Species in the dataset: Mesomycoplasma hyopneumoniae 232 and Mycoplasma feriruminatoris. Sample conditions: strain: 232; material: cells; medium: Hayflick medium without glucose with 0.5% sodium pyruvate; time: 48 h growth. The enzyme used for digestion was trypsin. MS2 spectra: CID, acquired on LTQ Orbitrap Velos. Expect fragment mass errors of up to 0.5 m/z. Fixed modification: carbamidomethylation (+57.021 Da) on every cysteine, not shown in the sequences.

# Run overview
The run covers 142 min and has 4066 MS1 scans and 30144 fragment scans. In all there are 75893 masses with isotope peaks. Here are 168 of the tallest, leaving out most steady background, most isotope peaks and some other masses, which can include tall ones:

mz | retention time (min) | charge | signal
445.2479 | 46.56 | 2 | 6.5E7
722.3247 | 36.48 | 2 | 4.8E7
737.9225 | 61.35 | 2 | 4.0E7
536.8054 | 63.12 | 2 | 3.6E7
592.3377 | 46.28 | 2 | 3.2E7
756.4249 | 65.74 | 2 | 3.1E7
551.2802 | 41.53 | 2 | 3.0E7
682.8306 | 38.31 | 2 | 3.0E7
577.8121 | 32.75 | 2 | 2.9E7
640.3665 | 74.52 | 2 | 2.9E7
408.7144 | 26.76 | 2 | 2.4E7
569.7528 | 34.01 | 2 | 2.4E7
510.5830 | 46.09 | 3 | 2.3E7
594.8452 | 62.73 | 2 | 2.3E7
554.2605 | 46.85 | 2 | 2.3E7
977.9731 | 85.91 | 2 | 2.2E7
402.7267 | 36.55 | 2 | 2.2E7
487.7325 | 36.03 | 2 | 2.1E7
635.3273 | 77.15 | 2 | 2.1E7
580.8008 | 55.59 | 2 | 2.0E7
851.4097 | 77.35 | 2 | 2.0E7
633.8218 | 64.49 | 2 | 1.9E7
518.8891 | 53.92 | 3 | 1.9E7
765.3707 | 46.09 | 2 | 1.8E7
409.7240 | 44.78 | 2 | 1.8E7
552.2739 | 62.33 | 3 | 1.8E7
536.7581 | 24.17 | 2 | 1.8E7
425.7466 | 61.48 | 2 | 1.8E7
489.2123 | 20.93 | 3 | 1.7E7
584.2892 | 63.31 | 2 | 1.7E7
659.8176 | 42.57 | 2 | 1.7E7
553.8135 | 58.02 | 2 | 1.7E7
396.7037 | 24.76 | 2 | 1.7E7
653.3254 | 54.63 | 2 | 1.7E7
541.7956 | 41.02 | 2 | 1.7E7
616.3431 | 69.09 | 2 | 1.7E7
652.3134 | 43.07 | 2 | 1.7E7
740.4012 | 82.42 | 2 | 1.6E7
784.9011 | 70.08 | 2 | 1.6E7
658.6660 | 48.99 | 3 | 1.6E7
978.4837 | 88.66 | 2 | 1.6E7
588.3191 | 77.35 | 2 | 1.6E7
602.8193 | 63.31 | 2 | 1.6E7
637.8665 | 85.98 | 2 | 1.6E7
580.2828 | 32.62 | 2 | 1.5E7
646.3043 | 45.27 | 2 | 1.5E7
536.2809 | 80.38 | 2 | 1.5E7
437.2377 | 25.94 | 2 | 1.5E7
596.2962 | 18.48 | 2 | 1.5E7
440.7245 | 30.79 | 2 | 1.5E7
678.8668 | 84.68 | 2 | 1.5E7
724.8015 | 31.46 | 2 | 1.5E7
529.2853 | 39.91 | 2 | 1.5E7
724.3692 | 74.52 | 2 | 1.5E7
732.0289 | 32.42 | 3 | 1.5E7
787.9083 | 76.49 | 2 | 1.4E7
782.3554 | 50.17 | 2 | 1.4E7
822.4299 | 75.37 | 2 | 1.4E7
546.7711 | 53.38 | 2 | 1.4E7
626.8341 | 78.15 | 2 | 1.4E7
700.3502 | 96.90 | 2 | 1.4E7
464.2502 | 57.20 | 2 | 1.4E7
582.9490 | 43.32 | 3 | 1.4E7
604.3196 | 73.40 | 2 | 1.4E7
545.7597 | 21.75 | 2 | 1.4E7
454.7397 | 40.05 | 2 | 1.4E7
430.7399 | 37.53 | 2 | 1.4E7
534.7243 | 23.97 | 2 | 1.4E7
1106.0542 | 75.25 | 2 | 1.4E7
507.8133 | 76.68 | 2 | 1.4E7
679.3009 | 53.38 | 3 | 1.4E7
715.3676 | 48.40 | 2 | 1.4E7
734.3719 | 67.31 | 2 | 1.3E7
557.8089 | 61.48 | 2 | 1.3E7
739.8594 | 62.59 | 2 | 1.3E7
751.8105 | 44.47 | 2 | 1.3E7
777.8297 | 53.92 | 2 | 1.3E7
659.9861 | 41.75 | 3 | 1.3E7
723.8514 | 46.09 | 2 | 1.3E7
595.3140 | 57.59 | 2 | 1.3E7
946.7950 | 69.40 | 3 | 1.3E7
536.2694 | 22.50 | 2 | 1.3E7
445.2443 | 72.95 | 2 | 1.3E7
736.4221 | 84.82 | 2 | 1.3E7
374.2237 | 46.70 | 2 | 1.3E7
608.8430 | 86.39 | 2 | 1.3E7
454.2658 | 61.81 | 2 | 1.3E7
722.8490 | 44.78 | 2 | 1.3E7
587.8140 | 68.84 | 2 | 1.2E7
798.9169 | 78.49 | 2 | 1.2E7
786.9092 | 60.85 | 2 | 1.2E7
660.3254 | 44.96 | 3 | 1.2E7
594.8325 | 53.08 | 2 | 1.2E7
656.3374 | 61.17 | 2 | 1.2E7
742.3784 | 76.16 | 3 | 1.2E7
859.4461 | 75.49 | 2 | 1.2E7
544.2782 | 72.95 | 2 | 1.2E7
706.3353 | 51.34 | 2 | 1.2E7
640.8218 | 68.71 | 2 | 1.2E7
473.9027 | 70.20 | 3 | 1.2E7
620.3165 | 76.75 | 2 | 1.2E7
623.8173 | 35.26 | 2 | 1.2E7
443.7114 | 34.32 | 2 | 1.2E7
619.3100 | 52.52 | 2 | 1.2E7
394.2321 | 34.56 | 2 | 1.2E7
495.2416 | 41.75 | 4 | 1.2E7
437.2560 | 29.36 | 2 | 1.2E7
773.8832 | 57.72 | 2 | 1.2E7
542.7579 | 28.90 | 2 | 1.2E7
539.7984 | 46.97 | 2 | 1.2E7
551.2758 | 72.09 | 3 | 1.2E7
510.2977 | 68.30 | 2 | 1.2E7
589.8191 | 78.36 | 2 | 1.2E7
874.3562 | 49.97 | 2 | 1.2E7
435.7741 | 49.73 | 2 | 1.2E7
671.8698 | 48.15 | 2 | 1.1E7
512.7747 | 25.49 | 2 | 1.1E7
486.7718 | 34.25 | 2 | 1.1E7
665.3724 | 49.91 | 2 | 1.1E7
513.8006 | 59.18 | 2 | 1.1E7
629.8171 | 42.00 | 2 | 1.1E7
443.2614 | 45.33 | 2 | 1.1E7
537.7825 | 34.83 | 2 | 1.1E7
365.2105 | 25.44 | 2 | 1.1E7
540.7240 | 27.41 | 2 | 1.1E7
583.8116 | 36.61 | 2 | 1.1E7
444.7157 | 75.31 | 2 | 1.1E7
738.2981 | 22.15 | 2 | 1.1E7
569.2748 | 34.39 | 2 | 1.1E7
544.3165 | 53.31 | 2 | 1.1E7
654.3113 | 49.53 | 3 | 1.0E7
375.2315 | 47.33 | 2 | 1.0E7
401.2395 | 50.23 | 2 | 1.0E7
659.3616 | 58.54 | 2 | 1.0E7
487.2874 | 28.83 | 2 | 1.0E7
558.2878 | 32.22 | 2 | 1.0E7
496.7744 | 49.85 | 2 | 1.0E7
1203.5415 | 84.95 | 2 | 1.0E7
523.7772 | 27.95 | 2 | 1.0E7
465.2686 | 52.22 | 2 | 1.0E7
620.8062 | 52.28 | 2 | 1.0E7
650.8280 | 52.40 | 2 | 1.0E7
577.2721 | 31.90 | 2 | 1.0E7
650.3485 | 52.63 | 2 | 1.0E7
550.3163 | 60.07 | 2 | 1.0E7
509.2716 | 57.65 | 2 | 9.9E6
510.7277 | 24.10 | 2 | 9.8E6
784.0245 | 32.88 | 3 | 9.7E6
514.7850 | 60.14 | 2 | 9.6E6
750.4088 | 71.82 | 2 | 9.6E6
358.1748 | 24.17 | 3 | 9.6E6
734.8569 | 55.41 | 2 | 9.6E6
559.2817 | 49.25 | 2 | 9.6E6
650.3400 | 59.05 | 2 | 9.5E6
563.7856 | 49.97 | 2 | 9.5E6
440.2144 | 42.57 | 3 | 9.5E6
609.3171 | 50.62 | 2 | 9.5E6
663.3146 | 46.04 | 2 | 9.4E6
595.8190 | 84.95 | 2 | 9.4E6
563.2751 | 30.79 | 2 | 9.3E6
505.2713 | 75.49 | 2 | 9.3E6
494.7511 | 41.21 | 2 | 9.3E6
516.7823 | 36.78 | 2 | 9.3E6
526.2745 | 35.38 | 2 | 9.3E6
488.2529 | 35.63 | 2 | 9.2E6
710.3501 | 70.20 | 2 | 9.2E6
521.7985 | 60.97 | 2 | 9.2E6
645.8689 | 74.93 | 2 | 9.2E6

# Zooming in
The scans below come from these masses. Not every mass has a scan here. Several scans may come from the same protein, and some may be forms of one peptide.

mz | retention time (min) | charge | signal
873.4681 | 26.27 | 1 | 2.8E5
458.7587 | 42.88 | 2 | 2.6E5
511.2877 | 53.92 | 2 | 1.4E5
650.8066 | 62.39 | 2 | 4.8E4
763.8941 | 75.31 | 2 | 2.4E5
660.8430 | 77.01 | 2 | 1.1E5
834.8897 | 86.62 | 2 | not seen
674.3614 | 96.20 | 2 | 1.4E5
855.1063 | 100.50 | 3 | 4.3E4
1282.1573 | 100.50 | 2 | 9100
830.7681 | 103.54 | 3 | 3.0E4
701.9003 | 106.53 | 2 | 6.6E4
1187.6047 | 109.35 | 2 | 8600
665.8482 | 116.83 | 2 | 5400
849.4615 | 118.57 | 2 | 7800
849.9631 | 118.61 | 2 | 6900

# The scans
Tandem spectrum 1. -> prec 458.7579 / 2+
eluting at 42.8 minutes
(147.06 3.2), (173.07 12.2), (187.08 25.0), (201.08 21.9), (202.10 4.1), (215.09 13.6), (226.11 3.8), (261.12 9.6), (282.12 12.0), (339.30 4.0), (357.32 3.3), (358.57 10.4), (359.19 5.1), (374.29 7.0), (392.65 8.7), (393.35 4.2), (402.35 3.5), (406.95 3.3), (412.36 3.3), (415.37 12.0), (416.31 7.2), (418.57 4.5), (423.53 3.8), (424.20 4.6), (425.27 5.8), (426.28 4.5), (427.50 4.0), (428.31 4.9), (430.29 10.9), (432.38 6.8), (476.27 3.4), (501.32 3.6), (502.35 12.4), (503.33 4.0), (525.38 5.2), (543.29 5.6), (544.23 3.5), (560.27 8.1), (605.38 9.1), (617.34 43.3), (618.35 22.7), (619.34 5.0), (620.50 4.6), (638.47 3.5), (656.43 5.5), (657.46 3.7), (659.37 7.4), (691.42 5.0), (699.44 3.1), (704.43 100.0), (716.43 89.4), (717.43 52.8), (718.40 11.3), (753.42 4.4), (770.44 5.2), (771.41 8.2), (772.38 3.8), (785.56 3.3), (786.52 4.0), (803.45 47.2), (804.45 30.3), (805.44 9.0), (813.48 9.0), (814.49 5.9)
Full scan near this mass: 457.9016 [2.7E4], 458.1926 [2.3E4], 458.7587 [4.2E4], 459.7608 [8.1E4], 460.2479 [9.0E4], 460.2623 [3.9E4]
Putative IDs:
1) ISVDQLNK 99%
Matched peaks:
(147.06 3.2) y1, (173.07 12.2) a2, (187.08 25.0) ?, (201.08 21.9) b2, (202.10 4.1) ?, (215.09 13.6) ?, (226.11 3.8) ?, (261.12 9.6) y2, (282.12 12.0) b3-H2O, (339.30 4.0) ?, (357.32 3.3) y3-NH3, (358.57 10.4) ?, (359.19 5.1) ?, (374.29 7.0) y3, (392.65 8.7) ?, (393.35 4.2) ?, (402.35 3.5) ?, (406.95 3.3) ?, (412.36 3.3) ?, (415.37 12.0) b4, (416.31 7.2) ?, (418.57 4.5) ?, (423.53 3.8) ?, (424.20 4.6) ?, (425.27 5.8) ?, (426.28 4.5) ?, (427.50 4.0) ?, (428.31 4.9) ?, (430.29 10.9) ?, (432.38 6.8) ?, (476.27 3.4) ?, (501.32 3.6) ?, (502.35 12.4) y4, (503.33 4.0) y4+i, (525.38 5.2) b5-H2O, (543.29 5.6) b5, (544.23 3.5) ?, (560.27 8.1) ?, (605.38 9.1) ?, (617.34 43.3) y5, (618.35 22.7) y5+i, (619.34 5.0) ?, (620.50 4.6) ?, (638.47 3.5) ?, (656.43 5.5) b6, (657.46 3.7) ?, (659.37 7.4) ?, (691.42 5.0) ?, (699.44 3.1) y6-NH3, (704.43 100.0) ?, (716.43 89.4) y6, (717.43 52.8) y6+i, (718.40 11.3) ?, (753.42 4.4) b7-NH3, (770.44 5.2) b7, (771.41 8.2) ?, (772.38 3.8) ?, (785.56 3.3) ?, (786.52 4.0) ?, (803.45 47.2) y7, (804.45 30.3) y7+i, (805.44 9.0) ?, (813.48 9.0) ?, (814.49 5.9) ?

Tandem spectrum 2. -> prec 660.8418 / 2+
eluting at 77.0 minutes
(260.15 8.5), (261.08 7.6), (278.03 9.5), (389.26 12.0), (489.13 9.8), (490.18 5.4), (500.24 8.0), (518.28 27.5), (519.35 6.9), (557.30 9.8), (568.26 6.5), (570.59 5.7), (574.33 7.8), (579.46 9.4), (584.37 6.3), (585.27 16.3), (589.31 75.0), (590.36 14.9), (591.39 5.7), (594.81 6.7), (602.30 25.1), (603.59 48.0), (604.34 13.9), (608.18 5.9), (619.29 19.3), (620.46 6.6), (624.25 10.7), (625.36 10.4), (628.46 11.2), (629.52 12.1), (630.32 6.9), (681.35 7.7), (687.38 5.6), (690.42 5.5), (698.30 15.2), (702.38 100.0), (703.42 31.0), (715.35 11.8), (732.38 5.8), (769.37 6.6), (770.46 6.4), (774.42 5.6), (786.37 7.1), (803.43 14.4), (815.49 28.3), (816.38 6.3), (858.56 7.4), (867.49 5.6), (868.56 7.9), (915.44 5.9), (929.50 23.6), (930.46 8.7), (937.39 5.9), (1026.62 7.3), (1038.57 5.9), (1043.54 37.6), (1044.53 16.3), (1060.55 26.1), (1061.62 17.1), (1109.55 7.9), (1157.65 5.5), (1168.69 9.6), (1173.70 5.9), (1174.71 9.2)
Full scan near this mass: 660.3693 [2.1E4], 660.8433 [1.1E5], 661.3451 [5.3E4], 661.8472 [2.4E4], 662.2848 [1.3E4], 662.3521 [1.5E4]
Putative IDs:
1) YNNNLLAEIEK 98%
Matched peaks:
(260.15 8.5) b2-H2O, (261.08 7.6) ?, (278.03 9.5) b2, (389.26 12.0) y3, (489.13 9.8) b4-NH3, (490.18 5.4) ?, (500.24 8.0) y4-H2O, (518.28 27.5) y4, (519.35 6.9) y4+i, (557.30 9.8) ?, (568.26 6.5) ?, (570.59 5.7) ?, (574.33 7.8) ?, (579.46 9.4) y10²⁺, (584.37 6.3) ?, (585.27 16.3) ?, (589.31 75.0) y5, (590.36 14.9) y5+i, (591.39 5.7) ?, (594.81 6.7) ?, (602.30 25.1) b5-NH3, (603.59 48.0) ?, (604.34 13.9) ?, (608.18 5.9) ?, (619.29 19.3) b5, (620.46 6.6) b5+i, (624.25 10.7) ?, (625.36 10.4) ?, (628.46 11.2) ?, (629.52 12.1) ?, (630.32 6.9) ?, (681.35 7.7) ?, (687.38 5.6) ?, (690.42 5.5) ?, (698.30 15.2) ?, (702.38 100.0) y6, (703.42 31.0) y6+i, (715.35 11.8) b6-NH3, (732.38 5.8) b6, (769.37 6.6) ?, (770.46 6.4) ?, (774.42 5.6) ?, (786.37 7.1) b7-NH3, (803.43 14.4) b7, (815.49 28.3) y7, (816.38 6.3) y7+i, (858.56 7.4) ?, (867.49 5.6) ?, (868.56 7.9) ?, (915.44 5.9) b8-NH3, (929.50 23.6) y8, (930.46 8.7) y8+i, (937.39 5.9) ?, (1026.62 7.3) y9-NH3, (1038.57 5.9) ?, (1043.54 37.6) y9, (1044.53 16.3) y9+i, (1060.55 26.1) ?, (1061.62 17.1) ?, (1109.55 7.9) ?, (1157.65 5.5) y10, (1168.69 9.6) ?, (1173.70 5.9) ?, (1174.71 9.2) b10

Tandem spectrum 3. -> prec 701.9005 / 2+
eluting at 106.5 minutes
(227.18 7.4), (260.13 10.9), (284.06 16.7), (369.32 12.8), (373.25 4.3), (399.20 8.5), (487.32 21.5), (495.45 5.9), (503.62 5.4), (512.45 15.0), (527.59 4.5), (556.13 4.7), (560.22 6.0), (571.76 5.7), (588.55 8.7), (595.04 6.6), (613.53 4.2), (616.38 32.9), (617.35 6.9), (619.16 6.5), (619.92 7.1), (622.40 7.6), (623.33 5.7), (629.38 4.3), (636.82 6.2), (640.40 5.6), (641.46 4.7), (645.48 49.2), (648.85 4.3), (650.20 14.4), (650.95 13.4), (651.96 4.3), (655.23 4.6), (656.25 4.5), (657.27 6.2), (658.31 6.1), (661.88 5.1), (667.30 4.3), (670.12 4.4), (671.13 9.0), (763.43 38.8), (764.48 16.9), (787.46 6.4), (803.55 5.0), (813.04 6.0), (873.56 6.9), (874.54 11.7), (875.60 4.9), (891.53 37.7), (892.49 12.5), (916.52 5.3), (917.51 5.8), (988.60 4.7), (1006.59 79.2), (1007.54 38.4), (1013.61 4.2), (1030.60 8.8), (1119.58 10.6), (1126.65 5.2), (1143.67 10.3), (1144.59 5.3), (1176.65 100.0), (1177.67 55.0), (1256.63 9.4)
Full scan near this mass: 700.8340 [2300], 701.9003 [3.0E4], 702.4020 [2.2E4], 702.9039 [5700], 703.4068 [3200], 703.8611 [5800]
Putative IDs:
1) LLGLDQFENILK 99%
Matched peaks:
(227.18 7.4) b2, (260.13 10.9) y2, (284.06 16.7) b3, (369.32 12.8) a4, (373.25 4.3) y3, (399.20 8.5) ?, (487.32 21.5) y4, (495.45 5.9) ?, (503.62 5.4) ?, (512.45 15.0) b5, (527.59 4.5) ?, (556.13 4.7) ?, (560.22 6.0) ?, (571.76 5.7) ?, (588.55 8.7) ?, (595.04 6.6) ?, (613.53 4.2) ?, (616.38 32.9) y5, (617.35 6.9) y5+i, (619.16 6.5) ?, (619.92 7.1) ?, (622.40 7.6) b6-H2O, (623.33 5.7) ?, (629.38 4.3) ?, (636.82 6.2) ?, (640.40 5.6) b6, (641.46 4.7) ?, (645.48 49.2) y11²⁺, (648.85 4.3) ?, (650.20 14.4) ?, (650.95 13.4) ?, (651.96 4.3) ?, (655.23 4.6) ?, (656.25 4.5) ?, (657.27 6.2) ?, (658.31 6.1) ?, (661.88 5.1) ?, (667.30 4.3) ?, (670.12 4.4) ?, (671.13 9.0) ?, (763.43 38.8) y6, (764.48 16.9) y6+i, (787.46 6.4) b7, (803.55 5.0) ?, (813.04 6.0) ?, (873.56 6.9) y7-H2O, (874.54 11.7) y7-NH3, (875.60 4.9) y7-NH3+i, (891.53 37.7) y7, (892.49 12.5) y7+i, (916.52 5.3) b8, (917.51 5.8) ?, (988.60 4.7) y8-H2O, (1006.59 79.2) y8, (1007.54 38.4) y8+i, (1013.61 4.2) b9-NH3, (1030.60 8.8) b9, (1119.58 10.6) y9, (1126.65 5.2) b10-NH3, (1143.67 10.3) b10, (1144.59 5.3) b10+i, (1176.65 100.0) y10, (1177.67 55.0) y10+i, (1256.63 9.4) b11

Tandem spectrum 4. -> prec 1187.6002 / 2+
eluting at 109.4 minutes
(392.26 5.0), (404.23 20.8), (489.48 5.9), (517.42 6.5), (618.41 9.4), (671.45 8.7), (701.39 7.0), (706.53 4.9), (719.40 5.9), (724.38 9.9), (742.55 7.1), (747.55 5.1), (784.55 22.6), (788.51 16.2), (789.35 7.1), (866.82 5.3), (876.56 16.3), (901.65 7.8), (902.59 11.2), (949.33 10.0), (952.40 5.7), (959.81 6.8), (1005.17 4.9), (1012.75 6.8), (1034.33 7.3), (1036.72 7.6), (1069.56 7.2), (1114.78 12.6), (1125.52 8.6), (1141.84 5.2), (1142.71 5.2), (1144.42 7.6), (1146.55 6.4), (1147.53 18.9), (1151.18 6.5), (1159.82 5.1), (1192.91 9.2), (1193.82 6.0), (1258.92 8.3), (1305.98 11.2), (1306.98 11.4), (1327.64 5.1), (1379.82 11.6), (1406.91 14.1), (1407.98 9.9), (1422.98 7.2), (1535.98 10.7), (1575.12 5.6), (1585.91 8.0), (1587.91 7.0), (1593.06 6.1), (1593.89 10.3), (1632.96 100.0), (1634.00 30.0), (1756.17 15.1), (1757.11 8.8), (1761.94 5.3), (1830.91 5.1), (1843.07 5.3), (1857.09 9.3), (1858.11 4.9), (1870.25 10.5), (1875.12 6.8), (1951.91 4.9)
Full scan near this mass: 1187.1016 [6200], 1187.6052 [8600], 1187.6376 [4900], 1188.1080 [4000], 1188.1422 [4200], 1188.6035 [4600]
Putative IDs:
1) NFNEIYGETIYQIGLTGLEAK as its M+1 isotope 60%
2) N[Deamidated]FNEIYGETIYQIGLTGLEAK 25%
3) NFN[Deamidated]EIYGETIYQIGLTGLEAK 10%
Matched peaks for the first candidate:
(392.26 5.0) ?, (404.23 20.8) ?, (489.48 5.9) ?, (517.42 6.5) y5, (618.41 9.4) b5 or y6, (671.45 8.7) ?, (701.39 7.0) ?, (706.53 4.9) ?, (719.40 5.9) ?, (724.38 9.9) ?, (742.55 7.1) ?, (747.55 5.1) ?, (784.55 22.6) ?, (788.51 16.2) y8, (789.35 7.1) y8+i, (866.82 5.3) ?, (876.56 16.3) ?, (901.65 7.8) y9, (902.59 11.2) ?, (949.33 10.0) b8-H2O, (952.40 5.7) ?, (959.81 6.8) ?, (1005.17 4.9) ?, (1012.75 6.8) y10-NH3, (1034.33 7.3) ?, (1036.72 7.6) ?, (1069.56 7.2) ?, (1114.78 12.6) ?, (1125.52 8.6) ?, (1141.84 5.2) ?, (1142.71 5.2) ?, (1144.42 7.6) ?, (1146.55 6.4) ?, (1147.53 18.9) ?, (1151.18 6.5) ?, (1159.82 5.1) ?, (1192.91 9.2) y11, (1193.82 6.0) y11+i, (1258.92 8.3) ?, (1305.98 11.2) y12, (1306.98 11.4) y12+i, (1327.64 5.1) b11-NH3, (1379.82 11.6) ?, (1406.91 14.1) y13, (1407.98 9.9) y13+i, (1422.98 7.2) ?, (1535.98 10.7) y14, (1575.12 5.6) y15-H2O, (1585.91 8.0) b13, (1587.91 7.0) ?, (1593.06 6.1) y15, (1593.89 10.3) ?, (1632.96 100.0) ?, (1634.00 30.0) ?, (1756.17 15.1) y16 or b15, (1757.11 8.8) ?, (1761.94 5.3) ?, (1830.91 5.1) ?, (1843.07 5.3) ?, (1857.09 9.3) b16, (1858.11 4.9) b16+i, (1870.25 10.5) ?, (1875.12 6.8) ?, (1951.91 4.9) ?

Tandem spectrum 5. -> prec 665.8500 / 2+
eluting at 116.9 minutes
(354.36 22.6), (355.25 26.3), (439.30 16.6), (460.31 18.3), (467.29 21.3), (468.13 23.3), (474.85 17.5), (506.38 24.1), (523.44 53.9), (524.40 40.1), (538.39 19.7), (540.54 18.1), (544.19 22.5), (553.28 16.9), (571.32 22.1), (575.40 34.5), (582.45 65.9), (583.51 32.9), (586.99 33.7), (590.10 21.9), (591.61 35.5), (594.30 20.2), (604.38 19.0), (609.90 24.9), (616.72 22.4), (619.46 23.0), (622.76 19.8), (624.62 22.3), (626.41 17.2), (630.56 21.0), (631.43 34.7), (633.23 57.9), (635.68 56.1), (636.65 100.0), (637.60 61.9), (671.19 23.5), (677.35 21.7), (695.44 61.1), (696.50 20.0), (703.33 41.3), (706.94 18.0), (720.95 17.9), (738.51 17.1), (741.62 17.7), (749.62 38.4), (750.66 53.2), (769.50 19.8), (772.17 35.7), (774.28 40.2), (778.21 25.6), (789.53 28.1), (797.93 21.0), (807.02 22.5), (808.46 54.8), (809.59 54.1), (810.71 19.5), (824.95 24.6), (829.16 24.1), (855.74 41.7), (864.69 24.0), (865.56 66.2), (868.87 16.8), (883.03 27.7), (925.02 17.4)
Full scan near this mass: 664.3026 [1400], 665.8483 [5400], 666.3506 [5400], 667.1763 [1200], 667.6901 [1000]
Putative IDs:
1) [Gln->pyro-Glu]-QEILDLINFDK 95%
Matched peaks:
(354.36 22.6) b3, (355.25 26.3) ?, (439.30 16.6) ?, (460.31 18.3) ?, (467.29 21.3) b4, (468.13 23.3) ?, (474.85 17.5) ?, (506.38 24.1) y4-NH3, (523.44 53.9) y4, (524.40 40.1) ?, (538.39 19.7) ?, (540.54 18.1) ?, (544.19 22.5) ?, (553.28 16.9) ?, (571.32 22.1) ?, (575.40 34.5) ?, (582.45 65.9) b5, (583.51 32.9) b5+i, (586.99 33.7) ?, (590.10 21.9) ?, (591.61 35.5) ?, (594.30 20.2) ?, (604.38 19.0) ?, (609.90 24.9) ?, (616.72 22.4) ?, (619.46 23.0) ?, (622.76 19.8) ?, (624.62 22.3) ?, (626.41 17.2) ?, (630.56 21.0) ?, (631.43 34.7) ?, (633.23 57.9) ?, (635.68 56.1) ?, (636.65 100.0) y5, (637.60 61.9) ?, (671.19 23.5) ?, (677.35 21.7) ?, (695.44 61.1) b6, (696.50 20.0) b6+i, (703.33 41.3) ?, (706.94 18.0) ?, (720.95 17.9) ?, (738.51 17.1) ?, (741.62 17.7) ?, (749.62 38.4) y6, (750.66 53.2) ?, (769.50 19.8) ?, (772.17 35.7) ?, (774.28 40.2) ?, (778.21 25.6) ?, (789.53 28.1) ?, (797.93 21.0) ?, (807.02 22.5) ?, (808.46 54.8) b7, (809.59 54.1) ?, (810.71 19.5) ?, (824.95 24.6) ?, (829.16 24.1) ?, (855.74 41.7) ?, (864.69 24.0) y7, (865.56 66.2) ?, (868.87 16.8) ?, (883.03 27.7) ?, (925.02 17.4) ?

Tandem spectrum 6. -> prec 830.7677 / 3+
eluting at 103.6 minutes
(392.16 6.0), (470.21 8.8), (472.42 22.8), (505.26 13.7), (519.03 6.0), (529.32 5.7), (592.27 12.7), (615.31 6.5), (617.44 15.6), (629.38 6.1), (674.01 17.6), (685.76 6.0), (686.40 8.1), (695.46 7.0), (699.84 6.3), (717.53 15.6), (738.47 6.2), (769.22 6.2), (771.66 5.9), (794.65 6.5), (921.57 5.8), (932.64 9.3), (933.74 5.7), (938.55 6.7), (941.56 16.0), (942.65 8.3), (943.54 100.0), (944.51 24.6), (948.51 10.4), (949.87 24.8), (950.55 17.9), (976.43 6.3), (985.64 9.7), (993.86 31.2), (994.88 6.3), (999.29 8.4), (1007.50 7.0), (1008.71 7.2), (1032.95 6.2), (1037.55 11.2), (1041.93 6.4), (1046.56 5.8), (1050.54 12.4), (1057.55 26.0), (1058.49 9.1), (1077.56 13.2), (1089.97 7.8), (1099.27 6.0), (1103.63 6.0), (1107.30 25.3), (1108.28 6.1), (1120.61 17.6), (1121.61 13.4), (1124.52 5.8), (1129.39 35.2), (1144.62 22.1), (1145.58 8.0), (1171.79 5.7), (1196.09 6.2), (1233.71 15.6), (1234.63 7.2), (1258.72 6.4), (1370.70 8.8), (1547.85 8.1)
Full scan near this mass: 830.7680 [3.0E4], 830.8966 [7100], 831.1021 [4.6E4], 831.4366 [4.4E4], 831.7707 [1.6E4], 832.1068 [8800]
Putative IDs:
1) NYNLSPFNGIILSNPEIEQISK 99%
Matched peaks:
(392.16 6.0) b3, (470.21 8.8) ?, (472.42 22.8) y8²⁺, (505.26 13.7) b4, (519.03 6.0) ?, (529.32 5.7) y9²⁺, (592.27 12.7) b5, (615.31 6.5) ?, (617.44 15.6) b11²⁺, (629.38 6.1) y11²⁺, (674.01 17.6) b12²⁺, (685.76 6.0) ?, (686.40 8.1) ?, (695.46 7.0) ?, (699.84 6.3) ?, (717.53 15.6) y6 or b13²⁺, (738.47 6.2) ?, (769.22 6.2) ?, (771.66 5.9) ?, (794.65 6.5) ?, (921.57 5.8) ?, (932.64 9.3) ?, (933.74 5.7) ?, (938.55 6.7) ?, (941.56 16.0) ?, (942.65 8.3) ?, (943.54 100.0) y8, (944.51 24.6) y8+i, (948.51 10.4) ?, (949.87 24.8) y17²⁺, (950.55 17.9) ?, (976.43 6.3) ?, (985.64 9.7) ?, (993.86 31.2) y18²⁺, (994.88 6.3) ?, (999.29 8.4) ?, (1007.50 7.0) b9, (1008.71 7.2) b18²⁺, (1032.95 6.2) ?, (1037.55 11.2) ?, (1041.93 6.4) ?, (1046.56 5.8) ?, (1050.54 12.4) y19²⁺, (1057.55 26.0) y9, (1058.49 9.1) y9+i, (1077.56 13.2) ?, (1089.97 7.8) ?, (1099.27 6.0) ?, (1103.63 6.0) b10-NH3, (1107.30 25.3) y20²⁺, (1108.28 6.1) ?, (1120.61 17.6) b10, (1121.61 13.4) b10+i, (1124.52 5.8) ?, (1129.39 35.2) b20²⁺, (1144.62 22.1) y10, (1145.58 8.0) y10+i, (1171.79 5.7) ?, (1196.09 6.2) ?, (1233.71 15.6) b11, (1234.63 7.2) b11+i, (1258.72 6.4) ?, (1370.70 8.8) y12, (1547.85 8.1) b14

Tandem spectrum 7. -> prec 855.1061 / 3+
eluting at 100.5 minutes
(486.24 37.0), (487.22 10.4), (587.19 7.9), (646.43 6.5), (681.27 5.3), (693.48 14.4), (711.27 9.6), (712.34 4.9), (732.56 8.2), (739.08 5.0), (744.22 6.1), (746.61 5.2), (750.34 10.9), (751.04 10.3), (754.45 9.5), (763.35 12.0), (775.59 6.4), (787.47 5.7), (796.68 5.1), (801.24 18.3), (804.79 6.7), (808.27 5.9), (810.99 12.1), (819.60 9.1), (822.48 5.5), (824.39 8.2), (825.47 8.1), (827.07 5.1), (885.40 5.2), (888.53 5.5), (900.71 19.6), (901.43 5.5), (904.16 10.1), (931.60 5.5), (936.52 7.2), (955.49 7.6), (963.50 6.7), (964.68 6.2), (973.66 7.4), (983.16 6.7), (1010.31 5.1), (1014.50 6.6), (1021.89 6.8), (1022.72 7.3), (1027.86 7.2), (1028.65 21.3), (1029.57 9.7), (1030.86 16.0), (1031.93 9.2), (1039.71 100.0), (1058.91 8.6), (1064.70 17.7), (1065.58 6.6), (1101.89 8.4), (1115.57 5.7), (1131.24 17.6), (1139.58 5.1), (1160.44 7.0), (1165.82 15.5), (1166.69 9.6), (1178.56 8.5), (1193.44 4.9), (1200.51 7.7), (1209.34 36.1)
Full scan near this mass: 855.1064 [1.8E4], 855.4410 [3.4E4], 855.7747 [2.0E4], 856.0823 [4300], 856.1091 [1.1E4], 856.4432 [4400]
Putative IDs:
1) SASALDFASLTNPSFVNQNIPEIK 90%
Matched peaks:
(486.24 37.0) y4, (487.22 10.4) y4+i, (587.19 7.9) ?, (646.43 6.5) ?, (681.27 5.3) ?, (693.48 14.4) y12²⁺, (711.27 9.6) ?, (712.34 4.9) ?, (732.56 8.2) ?, (739.08 5.0) ?, (744.22 6.1) ?, (746.61 5.2) ?, (750.34 10.9) y13²⁺, (751.04 10.3) ?, (754.45 9.5) ?, (763.35 12.0) b8, (775.59 6.4) ?, (787.47 5.7) ?, (796.68 5.1) ?, (801.24 18.3) y14²⁺, (804.79 6.7) ?, (808.27 5.9) ?, (810.99 12.1) ?, (819.60 9.1) ?, (822.48 5.5) ?, (824.39 8.2) y7-NH3, (825.47 8.1) ?, (827.07 5.1) ?, (885.40 5.2) ?, (888.53 5.5) ?, (900.71 19.6) ?, (901.43 5.5) ?, (904.16 10.1) ?, (931.60 5.5) ?, (936.52 7.2) y17²⁺, (955.49 7.6) y8, (963.50 6.7) b10, (964.68 6.2) ?, (973.66 7.4) ?, (983.16 6.7) b19²⁺, (1010.31 5.1) y18²⁺, (1014.50 6.6) ?, (1021.89 6.8) ?, (1022.72 7.3) ?, (1027.86 7.2) ?, (1028.65 21.3) ?, (1029.57 9.7) ?, (1030.86 16.0) ?, (1031.93 9.2) ?, (1039.71 100.0) b20²⁺, (1058.91 8.6) ?, (1064.70 17.7) b11, (1065.58 6.6) b11+i, (1101.89 8.4) ?, (1115.57 5.7) ?, (1131.24 17.6) ?, (1139.58 5.1) ?, (1160.44 7.0) ?, (1165.82 15.5) ?, (1166.69 9.6) ?, (1178.56 8.5) b12, (1193.44 4.9) ?, (1200.51 7.7) ?, (1209.34 36.1) b23²⁺

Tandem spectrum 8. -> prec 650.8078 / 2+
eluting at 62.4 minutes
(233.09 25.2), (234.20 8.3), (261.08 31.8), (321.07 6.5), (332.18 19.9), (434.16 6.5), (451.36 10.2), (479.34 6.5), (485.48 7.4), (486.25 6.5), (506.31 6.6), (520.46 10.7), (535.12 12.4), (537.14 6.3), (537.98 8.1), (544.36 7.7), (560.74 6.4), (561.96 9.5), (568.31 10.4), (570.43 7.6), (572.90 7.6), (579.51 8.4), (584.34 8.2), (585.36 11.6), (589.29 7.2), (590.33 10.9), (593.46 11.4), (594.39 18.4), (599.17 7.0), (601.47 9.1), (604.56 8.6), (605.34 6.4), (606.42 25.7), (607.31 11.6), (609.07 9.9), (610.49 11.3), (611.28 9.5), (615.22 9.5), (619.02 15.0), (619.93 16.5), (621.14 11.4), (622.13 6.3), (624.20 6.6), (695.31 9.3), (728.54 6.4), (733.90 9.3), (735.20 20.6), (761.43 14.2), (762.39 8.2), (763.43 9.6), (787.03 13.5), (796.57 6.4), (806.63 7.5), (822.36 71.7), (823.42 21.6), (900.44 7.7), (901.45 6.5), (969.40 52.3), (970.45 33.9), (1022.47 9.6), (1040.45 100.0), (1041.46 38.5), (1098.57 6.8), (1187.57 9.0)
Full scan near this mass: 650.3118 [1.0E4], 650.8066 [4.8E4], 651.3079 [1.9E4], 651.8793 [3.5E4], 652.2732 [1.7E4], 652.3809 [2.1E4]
Putative IDs:
1) IFAFSENETDK 99%
Matched peaks:
(233.09 25.2) a2, (234.20 8.3) ?, (261.08 31.8) b2, (321.07 6.5) ?, (332.18 19.9) b3, (434.16 6.5) ?, (451.36 10.2) ?, (479.34 6.5) b4, (485.48 7.4) y8²⁺, (486.25 6.5) ?, (506.31 6.6) ?, (520.46 10.7) ?, (535.12 12.4) ?, (537.14 6.3) ?, (537.98 8.1) ?, (544.36 7.7) ?, (560.74 6.4) ?, (561.96 9.5) ?, (568.31 10.4) ?, (570.43 7.6) ?, (572.90 7.6) ?, (579.51 8.4) ?, (584.34 8.2) ?, (585.36 11.6) y10-H2O²⁺, (589.29 7.2) y5-NH3, (590.33 10.9) ?, (593.46 11.4) ?, (594.39 18.4) y10²⁺, (599.17 7.0) ?, (601.47 9.1) ?, (604.56 8.6) ?, (605.34 6.4) ?, (606.42 25.7) ?, (607.31 11.6) ?, (609.07 9.9) ?, (610.49 11.3) ?, (611.28 9.5) ?, (615.22 9.5) ?, (619.02 15.0) ?, (619.93 16.5) ?, (621.14 11.4) ?, (622.13 6.3) ?, (624.20 6.6) ?, (695.31 9.3) b6, (728.54 6.4) ?, (733.90 9.3) ?, (735.20 20.6) y6, (761.43 14.2) ?, (762.39 8.2) ?, (763.43 9.6) ?, (787.03 13.5) ?, (796.57 6.4) ?, (806.63 7.5) ?, (822.36 71.7) y7, (823.42 21.6) y7+i, (900.44 7.7) ?, (901.45 6.5) ?, (969.40 52.3) y8, (970.45 33.9) y8+i, (1022.47 9.6) b9-NH3 or y9-H2O, (1040.45 100.0) y9, (1041.46 38.5) y9+i, (1098.57 6.8) ?, (1187.57 9.0) y10

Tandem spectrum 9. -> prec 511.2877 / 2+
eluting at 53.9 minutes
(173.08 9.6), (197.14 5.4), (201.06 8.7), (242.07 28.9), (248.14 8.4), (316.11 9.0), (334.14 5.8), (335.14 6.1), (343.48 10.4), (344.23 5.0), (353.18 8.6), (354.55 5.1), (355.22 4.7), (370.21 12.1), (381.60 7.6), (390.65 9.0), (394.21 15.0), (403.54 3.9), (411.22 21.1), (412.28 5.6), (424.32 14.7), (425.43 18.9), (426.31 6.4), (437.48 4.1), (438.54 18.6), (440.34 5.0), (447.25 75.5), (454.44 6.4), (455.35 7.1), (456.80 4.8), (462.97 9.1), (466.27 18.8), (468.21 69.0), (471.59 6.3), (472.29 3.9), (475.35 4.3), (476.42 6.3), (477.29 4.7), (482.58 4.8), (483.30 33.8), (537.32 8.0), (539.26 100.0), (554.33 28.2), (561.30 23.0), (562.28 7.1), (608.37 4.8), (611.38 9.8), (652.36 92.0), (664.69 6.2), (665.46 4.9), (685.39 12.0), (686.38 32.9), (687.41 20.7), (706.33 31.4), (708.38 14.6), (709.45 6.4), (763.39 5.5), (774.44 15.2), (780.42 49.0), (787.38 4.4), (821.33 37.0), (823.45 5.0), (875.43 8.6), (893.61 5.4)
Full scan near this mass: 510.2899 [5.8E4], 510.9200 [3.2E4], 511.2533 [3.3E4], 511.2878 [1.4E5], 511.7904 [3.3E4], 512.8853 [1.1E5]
Putative IDs:
1) GALQIAGYTK 99%
Matched peaks:
(173.08 9.6) ?, (197.14 5.4) ?, (201.06 8.7) ?, (242.07 28.9) b3, (248.14 8.4) y2, (316.11 9.0) ?, (334.14 5.8) ?, (335.14 6.1) ?, (343.48 10.4) ?, (344.23 5.0) ?, (353.18 8.6) b4-NH3, (354.55 5.1) ?, (355.22 4.7) ?, (370.21 12.1) b4, (381.60 7.6) ?, (390.65 9.0) y7²⁺, (394.21 15.0) y3-NH3, (403.54 3.9) ?, (411.22 21.1) y3, (412.28 5.6) y3+i, (424.32 14.7) ?, (425.43 18.9) ?, (426.31 6.4) ?, (437.48 4.1) ?, (438.54 18.6) ?, (440.34 5.0) ?, (447.25 75.5) y8²⁺, (454.44 6.4) ?, (455.35 7.1) ?, (456.80 4.8) ?, (462.97 9.1) ?, (466.27 18.8) b5-NH3, (468.21 69.0) y4, (471.59 6.3) ?, (472.29 3.9) ?, (475.35 4.3) ?, (476.42 6.3) ?, (477.29 4.7) ?, (482.58 4.8) ?, (483.30 33.8) b5, (537.32 8.0) b6-NH3, (539.26 100.0) y5, (554.33 28.2) b6, (561.30 23.0) ?, (562.28 7.1) ?, (608.37 4.8) ?, (611.38 9.8) b7, (652.36 92.0) y6, (664.69 6.2) ?, (665.46 4.9) ?, (685.39 12.0) ?, (686.38 32.9) ?, (687.41 20.7) ?, (706.33 31.4) ?, (708.38 14.6) ?, (709.45 6.4) ?, (763.39 5.5) y7-NH3, (774.44 15.2) b8, (780.42 49.0) y7, (787.38 4.4) ?, (821.33 37.0) ?, (823.45 5.0) ?, (875.43 8.6) b9, (893.61 5.4) y8

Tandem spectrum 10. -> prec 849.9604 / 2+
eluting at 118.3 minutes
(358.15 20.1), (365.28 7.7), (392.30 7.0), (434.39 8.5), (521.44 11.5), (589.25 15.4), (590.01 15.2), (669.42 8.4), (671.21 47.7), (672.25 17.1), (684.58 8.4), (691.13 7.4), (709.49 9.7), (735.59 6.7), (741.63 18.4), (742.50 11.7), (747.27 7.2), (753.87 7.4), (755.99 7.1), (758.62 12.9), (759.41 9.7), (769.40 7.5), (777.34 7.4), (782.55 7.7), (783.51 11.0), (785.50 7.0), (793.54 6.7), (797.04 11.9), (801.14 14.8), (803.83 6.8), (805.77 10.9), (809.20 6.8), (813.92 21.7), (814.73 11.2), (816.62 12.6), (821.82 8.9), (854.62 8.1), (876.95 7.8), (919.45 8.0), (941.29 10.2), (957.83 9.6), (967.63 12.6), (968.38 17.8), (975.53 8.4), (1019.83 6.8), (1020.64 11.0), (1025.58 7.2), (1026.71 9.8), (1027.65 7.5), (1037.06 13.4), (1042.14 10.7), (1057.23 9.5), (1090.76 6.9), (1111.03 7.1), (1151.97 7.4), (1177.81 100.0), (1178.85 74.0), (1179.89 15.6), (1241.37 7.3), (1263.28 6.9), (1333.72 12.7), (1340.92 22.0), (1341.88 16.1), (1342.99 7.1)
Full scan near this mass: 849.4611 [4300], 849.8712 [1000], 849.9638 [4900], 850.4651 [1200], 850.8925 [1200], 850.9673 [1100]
Putative IDs:
1) DEIYPLIINYVFAK as its M+1 isotope 65%
2) other 35%
Matched peaks:
(358.15 20.1) b3, (365.28 7.7) y3, (392.30 7.0) ?, (434.39 8.5) ?, (521.44 11.5) b4, (589.25 15.4) ?, (590.01 15.2) ?, (669.42 8.4) ?, (671.21 47.7) y11²⁺, (672.25 17.1) ?, (684.58 8.4) ?, (691.13 7.4) ?, (709.49 9.7) ?, (735.59 6.7) ?, (741.63 18.4) y6, (742.50 11.7) ?, (747.27 7.2) ?, (753.87 7.4) ?, (755.99 7.1) ?, (758.62 12.9) ?, (759.41 9.7) ?, (769.40 7.5) ?, (777.34 7.4) ?, (782.55 7.7) ?, (783.51 11.0) ?, (785.50 7.0) ?, (793.54 6.7) ?, (797.04 11.9) ?, (801.14 14.8) ?, (803.83 6.8) ?, (805.77 10.9) ?, (809.20 6.8) ?, (813.92 21.7) ?, (814.73 11.2) ?, (816.62 12.6) ?, (821.82 8.9) ?, (854.62 8.1) y7, (876.95 7.8) ?, (919.45 8.0) ?, (941.29 10.2) ?, (957.83 9.6) ?, (967.63 12.6) y8, (968.38 17.8) ?, (975.53 8.4) ?, (1019.83 6.8) ?, (1020.64 11.0) ?, (1025.58 7.2) ?, (1026.71 9.8) ?, (1027.65 7.5) ?, (1037.06 13.4) ?, (1042.14 10.7) ?, (1057.23 9.5) ?, (1090.76 6.9) ?, (1111.03 7.1) ?, (1151.97 7.4) ?, (1177.81 100.0) y10, (1178.85 74.0) y10+i, (1179.89 15.6) ?, (1241.37 7.3) ?, (1263.28 6.9) ?, (1333.72 12.7) b11, (1340.92 22.0) y11, (1341.88 16.1) y11+i, (1342.99 7.1) ?

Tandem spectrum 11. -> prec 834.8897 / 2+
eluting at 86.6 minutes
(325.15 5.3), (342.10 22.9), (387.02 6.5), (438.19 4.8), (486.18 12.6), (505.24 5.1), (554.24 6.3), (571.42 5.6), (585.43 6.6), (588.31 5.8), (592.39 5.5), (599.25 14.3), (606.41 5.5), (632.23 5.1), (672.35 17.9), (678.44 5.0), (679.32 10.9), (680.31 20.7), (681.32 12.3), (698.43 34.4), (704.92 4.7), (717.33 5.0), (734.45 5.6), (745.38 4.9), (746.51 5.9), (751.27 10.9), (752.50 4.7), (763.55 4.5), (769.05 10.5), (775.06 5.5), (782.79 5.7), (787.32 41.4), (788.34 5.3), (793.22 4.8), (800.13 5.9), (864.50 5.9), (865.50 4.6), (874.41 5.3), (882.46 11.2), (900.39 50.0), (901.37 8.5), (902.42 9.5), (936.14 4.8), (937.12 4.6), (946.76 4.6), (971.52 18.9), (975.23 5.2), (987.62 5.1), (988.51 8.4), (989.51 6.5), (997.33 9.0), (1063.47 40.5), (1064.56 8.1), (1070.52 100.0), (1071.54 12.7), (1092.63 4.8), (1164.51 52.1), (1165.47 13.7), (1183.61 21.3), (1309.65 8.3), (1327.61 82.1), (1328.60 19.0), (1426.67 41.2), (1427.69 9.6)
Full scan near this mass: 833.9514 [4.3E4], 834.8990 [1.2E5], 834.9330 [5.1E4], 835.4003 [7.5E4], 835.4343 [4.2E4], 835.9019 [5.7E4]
Putative IDs:
1) NQVYTYIDSFYGAK 90%
Matched peaks:
(325.15 5.3) b3-NH3, (342.10 22.9) b3, (387.02 6.5) ?, (438.19 4.8) y4, (486.18 12.6) ?, (505.24 5.1) b4, (554.24 6.3) ?, (571.42 5.6) ?, (585.43 6.6) ?, (588.31 5.8) b5-H2O, (592.39 5.5) ?, (599.25 14.3) ?, (606.41 5.5) ?, (632.23 5.1) ?, (672.35 17.9) y6, (678.44 5.0) ?, (679.32 10.9) ?, (680.31 20.7) ?, (681.32 12.3) ?, (698.43 34.4) ?, (704.92 4.7) ?, (717.33 5.0) ?, (734.45 5.6) ?, (745.38 4.9) ?, (746.51 5.9) ?, (751.27 10.9) b6-H2O, (752.50 4.7) ?, (763.55 4.5) ?, (769.05 10.5) y13-H2O²⁺, (775.06 5.5) ?, (782.79 5.7) ?, (787.32 41.4) y7, (788.34 5.3) y7+i, (793.22 4.8) ?, (800.13 5.9) ?, (864.50 5.9) b7-H2O, (865.50 4.6) ?, (874.41 5.3) ?, (882.46 11.2) b7, (900.39 50.0) y8, (901.37 8.5) y8+i, (902.42 9.5) ?, (936.14 4.8) ?, (937.12 4.6) ?, (946.76 4.6) ?, (971.52 18.9) ?, (975.23 5.2) ?, (987.62 5.1) ?, (988.51 8.4) ?, (989.51 6.5) ?, (997.33 9.0) b8, (1063.47 40.5) y9, (1064.56 8.1) y9+i, (1070.52 100.0) ?, (1071.54 12.7) ?, (1092.63 4.8) ?, (1164.51 52.1) y10, (1165.47 13.7) y10+i, (1183.61 21.3) ?, (1309.65 8.3) y11-H2O, (1327.61 82.1) y11, (1328.60 19.0) y11+i, (1426.67 41.2) y12, (1427.69 9.6) y12+i

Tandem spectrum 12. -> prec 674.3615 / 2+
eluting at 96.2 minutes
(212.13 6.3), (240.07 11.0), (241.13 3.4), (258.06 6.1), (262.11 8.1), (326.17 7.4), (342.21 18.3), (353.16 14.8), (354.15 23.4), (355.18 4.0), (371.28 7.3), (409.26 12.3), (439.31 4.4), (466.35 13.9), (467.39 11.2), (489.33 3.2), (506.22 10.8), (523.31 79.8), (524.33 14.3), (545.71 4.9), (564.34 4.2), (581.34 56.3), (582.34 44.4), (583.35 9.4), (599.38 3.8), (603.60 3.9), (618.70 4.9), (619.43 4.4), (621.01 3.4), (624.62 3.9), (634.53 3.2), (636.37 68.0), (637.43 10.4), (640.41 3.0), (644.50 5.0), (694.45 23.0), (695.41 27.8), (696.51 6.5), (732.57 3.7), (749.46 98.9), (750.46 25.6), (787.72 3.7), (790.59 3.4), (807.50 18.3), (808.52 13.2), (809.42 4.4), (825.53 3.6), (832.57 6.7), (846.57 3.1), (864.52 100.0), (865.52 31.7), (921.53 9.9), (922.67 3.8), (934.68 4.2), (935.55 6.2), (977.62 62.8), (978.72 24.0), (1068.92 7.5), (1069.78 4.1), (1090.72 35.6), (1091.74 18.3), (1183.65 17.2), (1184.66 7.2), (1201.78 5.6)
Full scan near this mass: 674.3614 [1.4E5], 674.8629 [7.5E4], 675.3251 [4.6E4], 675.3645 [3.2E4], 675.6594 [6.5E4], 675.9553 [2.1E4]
Against scan 5, this peptide measures about 17.02 Da heavier. The peaks in common include that scan's y4, y5, y6 and y7. Shifted by that mass: that scan's b3 to 371.28, b5 to 599.38, b7 to 825.53.
Putative IDs:
1) QEILDLINFDK 99%
Matched peaks:
(212.13 6.3) ?, (240.07 11.0) b2-H2O, (241.13 3.4) ?, (258.06 6.1) b2, (262.11 8.1) y2, (326.17 7.4) ?, (342.21 18.3) ?, (353.16 14.8) b3-H2O, (354.15 23.4) b3-NH3, (355.18 4.0) b3-NH3+i, (371.28 7.3) b3, (409.26 12.3) y3, (439.31 4.4) ?, (466.35 13.9) b4-H2O, (467.39 11.2) ?, (489.33 3.2) y8²⁺, (506.22 10.8) y4-NH3, (523.31 79.8) y4, (524.33 14.3) y4+i, (545.71 4.9) ?, (564.34 4.2) ?, (581.34 56.3) b5-H2O, (582.34 44.4) ?, (583.35 9.4) ?, (599.38 3.8) b5, (603.60 3.9) ?, (618.70 4.9) ?, (619.43 4.4) y5-NH3, (621.01 3.4) ?, (624.62 3.9) ?, (634.53 3.2) ?, (636.37 68.0) y5, (637.43 10.4) y5+i, (640.41 3.0) ?, (644.50 5.0) ?, (694.45 23.0) b6-H2O, (695.41 27.8) b6-NH3, (696.51 6.5) b6-NH3+i, (732.57 3.7) ?, (749.46 98.9) y6, (750.46 25.6) y6+i, (787.72 3.7) ?, (790.59 3.4) ?, (807.50 18.3) b7-H2O, (808.52 13.2) ?, (809.42 4.4) ?, (825.53 3.6) b7, (832.57 6.7) ?, (846.57 3.1) y7-H2O, (864.52 100.0) y7, (865.52 31.7) y7+i, (921.53 9.9) b8-H2O, (922.67 3.8) ?, (934.68 4.2) ?, (935.55 6.2) ?, (977.62 62.8) y8, (978.72 24.0) y8+i, (1068.92 7.5) ?, (1069.78 4.1) ?, (1090.72 35.6) y9, (1091.74 18.3) y9+i, (1183.65 17.2) b10-H2O, (1184.66 7.2) ?, (1201.78 5.6) ?

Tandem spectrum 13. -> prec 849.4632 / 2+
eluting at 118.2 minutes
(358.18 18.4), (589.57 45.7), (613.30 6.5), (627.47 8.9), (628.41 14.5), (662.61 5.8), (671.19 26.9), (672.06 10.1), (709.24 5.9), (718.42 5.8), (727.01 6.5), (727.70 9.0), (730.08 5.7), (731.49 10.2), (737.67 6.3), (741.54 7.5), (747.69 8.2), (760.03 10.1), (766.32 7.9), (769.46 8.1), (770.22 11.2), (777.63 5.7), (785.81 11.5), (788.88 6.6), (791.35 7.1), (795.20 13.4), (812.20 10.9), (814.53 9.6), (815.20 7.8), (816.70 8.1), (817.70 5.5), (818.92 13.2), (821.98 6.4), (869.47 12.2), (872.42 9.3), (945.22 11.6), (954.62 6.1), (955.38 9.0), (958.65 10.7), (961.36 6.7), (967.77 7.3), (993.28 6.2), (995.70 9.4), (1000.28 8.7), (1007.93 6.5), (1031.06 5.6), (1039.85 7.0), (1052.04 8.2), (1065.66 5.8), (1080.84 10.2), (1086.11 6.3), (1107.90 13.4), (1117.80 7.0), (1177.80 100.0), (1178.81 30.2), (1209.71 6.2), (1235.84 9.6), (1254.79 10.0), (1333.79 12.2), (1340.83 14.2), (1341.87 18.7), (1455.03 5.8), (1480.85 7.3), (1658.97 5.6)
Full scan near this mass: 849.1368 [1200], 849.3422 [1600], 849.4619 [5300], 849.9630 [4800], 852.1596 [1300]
Putative IDs:
1) DEIYPLIINYVFAK 95%
Matched peaks:
(358.18 18.4) b3, (589.57 45.7) y10²⁺, (613.30 6.5) ?, (627.47 8.9) y5, (628.41 14.5) ?, (662.61 5.8) ?, (671.19 26.9) y11²⁺, (672.06 10.1) ?, (709.24 5.9) ?, (718.42 5.8) ?, (727.01 6.5) ?, (727.70 9.0) y12²⁺, (730.08 5.7) ?, (731.49 10.2) b6, (737.67 6.3) ?, (741.54 7.5) y6, (747.69 8.2) ?, (760.03 10.1) ?, (766.32 7.9) ?, (769.46 8.1) ?, (770.22 11.2) ?, (777.63 5.7) ?, (785.81 11.5) ?, (788.88 6.6) ?, (791.35 7.1) ?, (795.20 13.4) ?, (812.20 10.9) ?, (814.53 9.6) ?, (815.20 7.8) ?, (816.70 8.1) ?, (817.70 5.5) ?, (818.92 13.2) ?, (821.98 6.4) ?, (869.47 12.2) ?, (872.42 9.3) ?, (945.22 11.6) ?, (954.62 6.1) ?, (955.38 9.0) ?, (958.65 10.7) ?, (961.36 6.7) ?, (967.77 7.3) y8, (993.28 6.2) ?, (995.70 9.4) ?, (1000.28 8.7) ?, (1007.93 6.5) ?, (1031.06 5.6) ?, (1039.85 7.0) ?, (1052.04 8.2) ?, (1065.66 5.8) ?, (1080.84 10.2) y9, (1086.11 6.3) ?, (1107.90 13.4) ?, (1117.80 7.0) ?, (1177.80 100.0) y10, (1178.81 30.2) y10+i, (1209.71 6.2) ?, (1235.84 9.6) ?, (1254.79 10.0) ?, (1333.79 12.2) b11, (1340.83 14.2) y11, (1341.87 18.7) ?, (1455.03 5.8) ?, (1480.85 7.3) b12, (1658.97 5.6) ?

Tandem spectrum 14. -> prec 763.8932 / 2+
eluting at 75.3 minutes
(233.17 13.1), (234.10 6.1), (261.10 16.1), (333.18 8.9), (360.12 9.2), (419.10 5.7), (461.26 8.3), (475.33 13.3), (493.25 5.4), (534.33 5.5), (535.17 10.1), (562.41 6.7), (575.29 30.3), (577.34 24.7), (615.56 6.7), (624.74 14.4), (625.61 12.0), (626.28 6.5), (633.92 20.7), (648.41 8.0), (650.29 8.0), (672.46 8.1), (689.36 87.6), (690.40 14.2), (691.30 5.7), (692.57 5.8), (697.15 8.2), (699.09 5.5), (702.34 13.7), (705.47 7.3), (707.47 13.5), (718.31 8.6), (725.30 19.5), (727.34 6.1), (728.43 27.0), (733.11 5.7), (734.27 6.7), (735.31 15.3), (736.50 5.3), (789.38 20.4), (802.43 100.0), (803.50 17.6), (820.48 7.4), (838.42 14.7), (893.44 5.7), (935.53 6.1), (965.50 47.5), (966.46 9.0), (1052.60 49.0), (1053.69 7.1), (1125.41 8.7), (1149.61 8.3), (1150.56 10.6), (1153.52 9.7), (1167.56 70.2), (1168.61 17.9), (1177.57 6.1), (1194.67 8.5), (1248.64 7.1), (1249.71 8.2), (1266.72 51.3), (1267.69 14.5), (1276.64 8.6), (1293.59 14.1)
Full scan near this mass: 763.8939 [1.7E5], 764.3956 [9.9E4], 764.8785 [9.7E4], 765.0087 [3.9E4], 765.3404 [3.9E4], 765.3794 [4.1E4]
Putative IDs:
1) FLVDSYLNNQVSK 99%
Matched peaks:
(233.17 13.1) a2, (234.10 6.1) y2, (261.10 16.1) b2, (333.18 8.9) y3, (360.12 9.2) b3, (419.10 5.7) ?, (461.26 8.3) y4, (475.33 13.3) b4, (493.25 5.4) ?, (534.33 5.5) a5, (535.17 10.1) ?, (562.41 6.7) b5, (575.29 30.3) y5, (577.34 24.7) ?, (615.56 6.7) ?, (624.74 14.4) ?, (625.61 12.0) ?, (626.28 6.5) ?, (633.92 20.7) y11²⁺, (648.41 8.0) ?, (650.29 8.0) ?, (672.46 8.1) ?, (689.36 87.6) y6, (690.40 14.2) ?, (691.30 5.7) ?, (692.57 5.8) ?, (697.15 8.2) ?, (699.09 5.5) ?, (702.34 13.7) ?, (705.47 7.3) ?, (707.47 13.5) ?, (718.31 8.6) ?, (725.30 19.5) b6, (727.34 6.1) ?, (728.43 27.0) ?, (733.11 5.7) ?, (734.27 6.7) ?, (735.31 15.3) ?, (736.50 5.3) ?, (789.38 20.4) ?, (802.43 100.0) y7, (803.50 17.6) y7+i, (820.48 7.4) b7-H2O, (838.42 14.7) b7, (893.44 5.7) ?, (935.53 6.1) b8-NH3, (965.50 47.5) y8, (966.46 9.0) y8+i, (1052.60 49.0) y9, (1053.69 7.1) y9+i, (1125.41 8.7) ?, (1149.61 8.3) y10-H2O, (1150.56 10.6) y10-NH3, (1153.52 9.7) ?, (1167.56 70.2) y10, (1168.61 17.9) y10+i, (1177.57 6.1) b10-NH3, (1194.67 8.5) b10, (1248.64 7.1) y11-H2O, (1249.71 8.2) ?, (1266.72 51.3) y11, (1267.69 14.5) y11+i, (1276.64 8.6) b11-NH3, (1293.59 14.1) b11

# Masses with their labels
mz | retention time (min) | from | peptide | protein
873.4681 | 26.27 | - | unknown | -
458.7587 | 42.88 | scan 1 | ISVDQLNK | mhp452
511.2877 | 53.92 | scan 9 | GALQIAGYTK | mhp452
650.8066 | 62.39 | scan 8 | IFAFSENETDK | mhp452
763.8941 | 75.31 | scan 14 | FLVDSYLNNQVSK | mhp452
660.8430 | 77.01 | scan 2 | YNNNLLAEIEK | mhp452
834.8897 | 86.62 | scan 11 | NQVYTYIDSFYGAK | mhp452
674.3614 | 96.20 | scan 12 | QEILDLINFDK | mhp452
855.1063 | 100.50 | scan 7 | SASALDFASLTNPSFVNQNIPEIK | mhp452
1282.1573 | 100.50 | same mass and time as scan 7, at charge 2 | SASALDFASLTNPSFVNQNIPEIK | mhp452
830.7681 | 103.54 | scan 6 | NYNLSPFNGIILSNPEIEQISK | mhp452
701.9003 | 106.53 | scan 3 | LLGLDQFENILK | mhp452
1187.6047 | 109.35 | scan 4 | NFNEIYGETIYQIGLTGLEAK as its M+1 isotope (uncertain) | mhp452
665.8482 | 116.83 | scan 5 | [Gln->pyro-Glu]-QEILDLINFDK | mhp452
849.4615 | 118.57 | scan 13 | DEIYPLIINYVFAK | mhp452
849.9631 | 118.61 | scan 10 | DEIYPLIINYVFAK as its M+1 isotope (uncertain) | mhp452, if the peptide is right

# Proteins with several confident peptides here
- Scans 1, 2, 3, 4, 5, 6, 7, 8, 9, 11, 12, 13 and 14: 12 peptides of ABC3 transporter permease C-terminal domain-containing protein (mhp452, Q600K3, Mesomycoplasma hyopneumoniae). These scans cover residues 2184-2196, 2218-2231, 2259-2269, 2274-2287, 2346-2379, 2396-2403, 2413-2423, 2426-2446, 2456-2479 and 2484-2504 of its 2651 residues. Scan 10 may belong here too.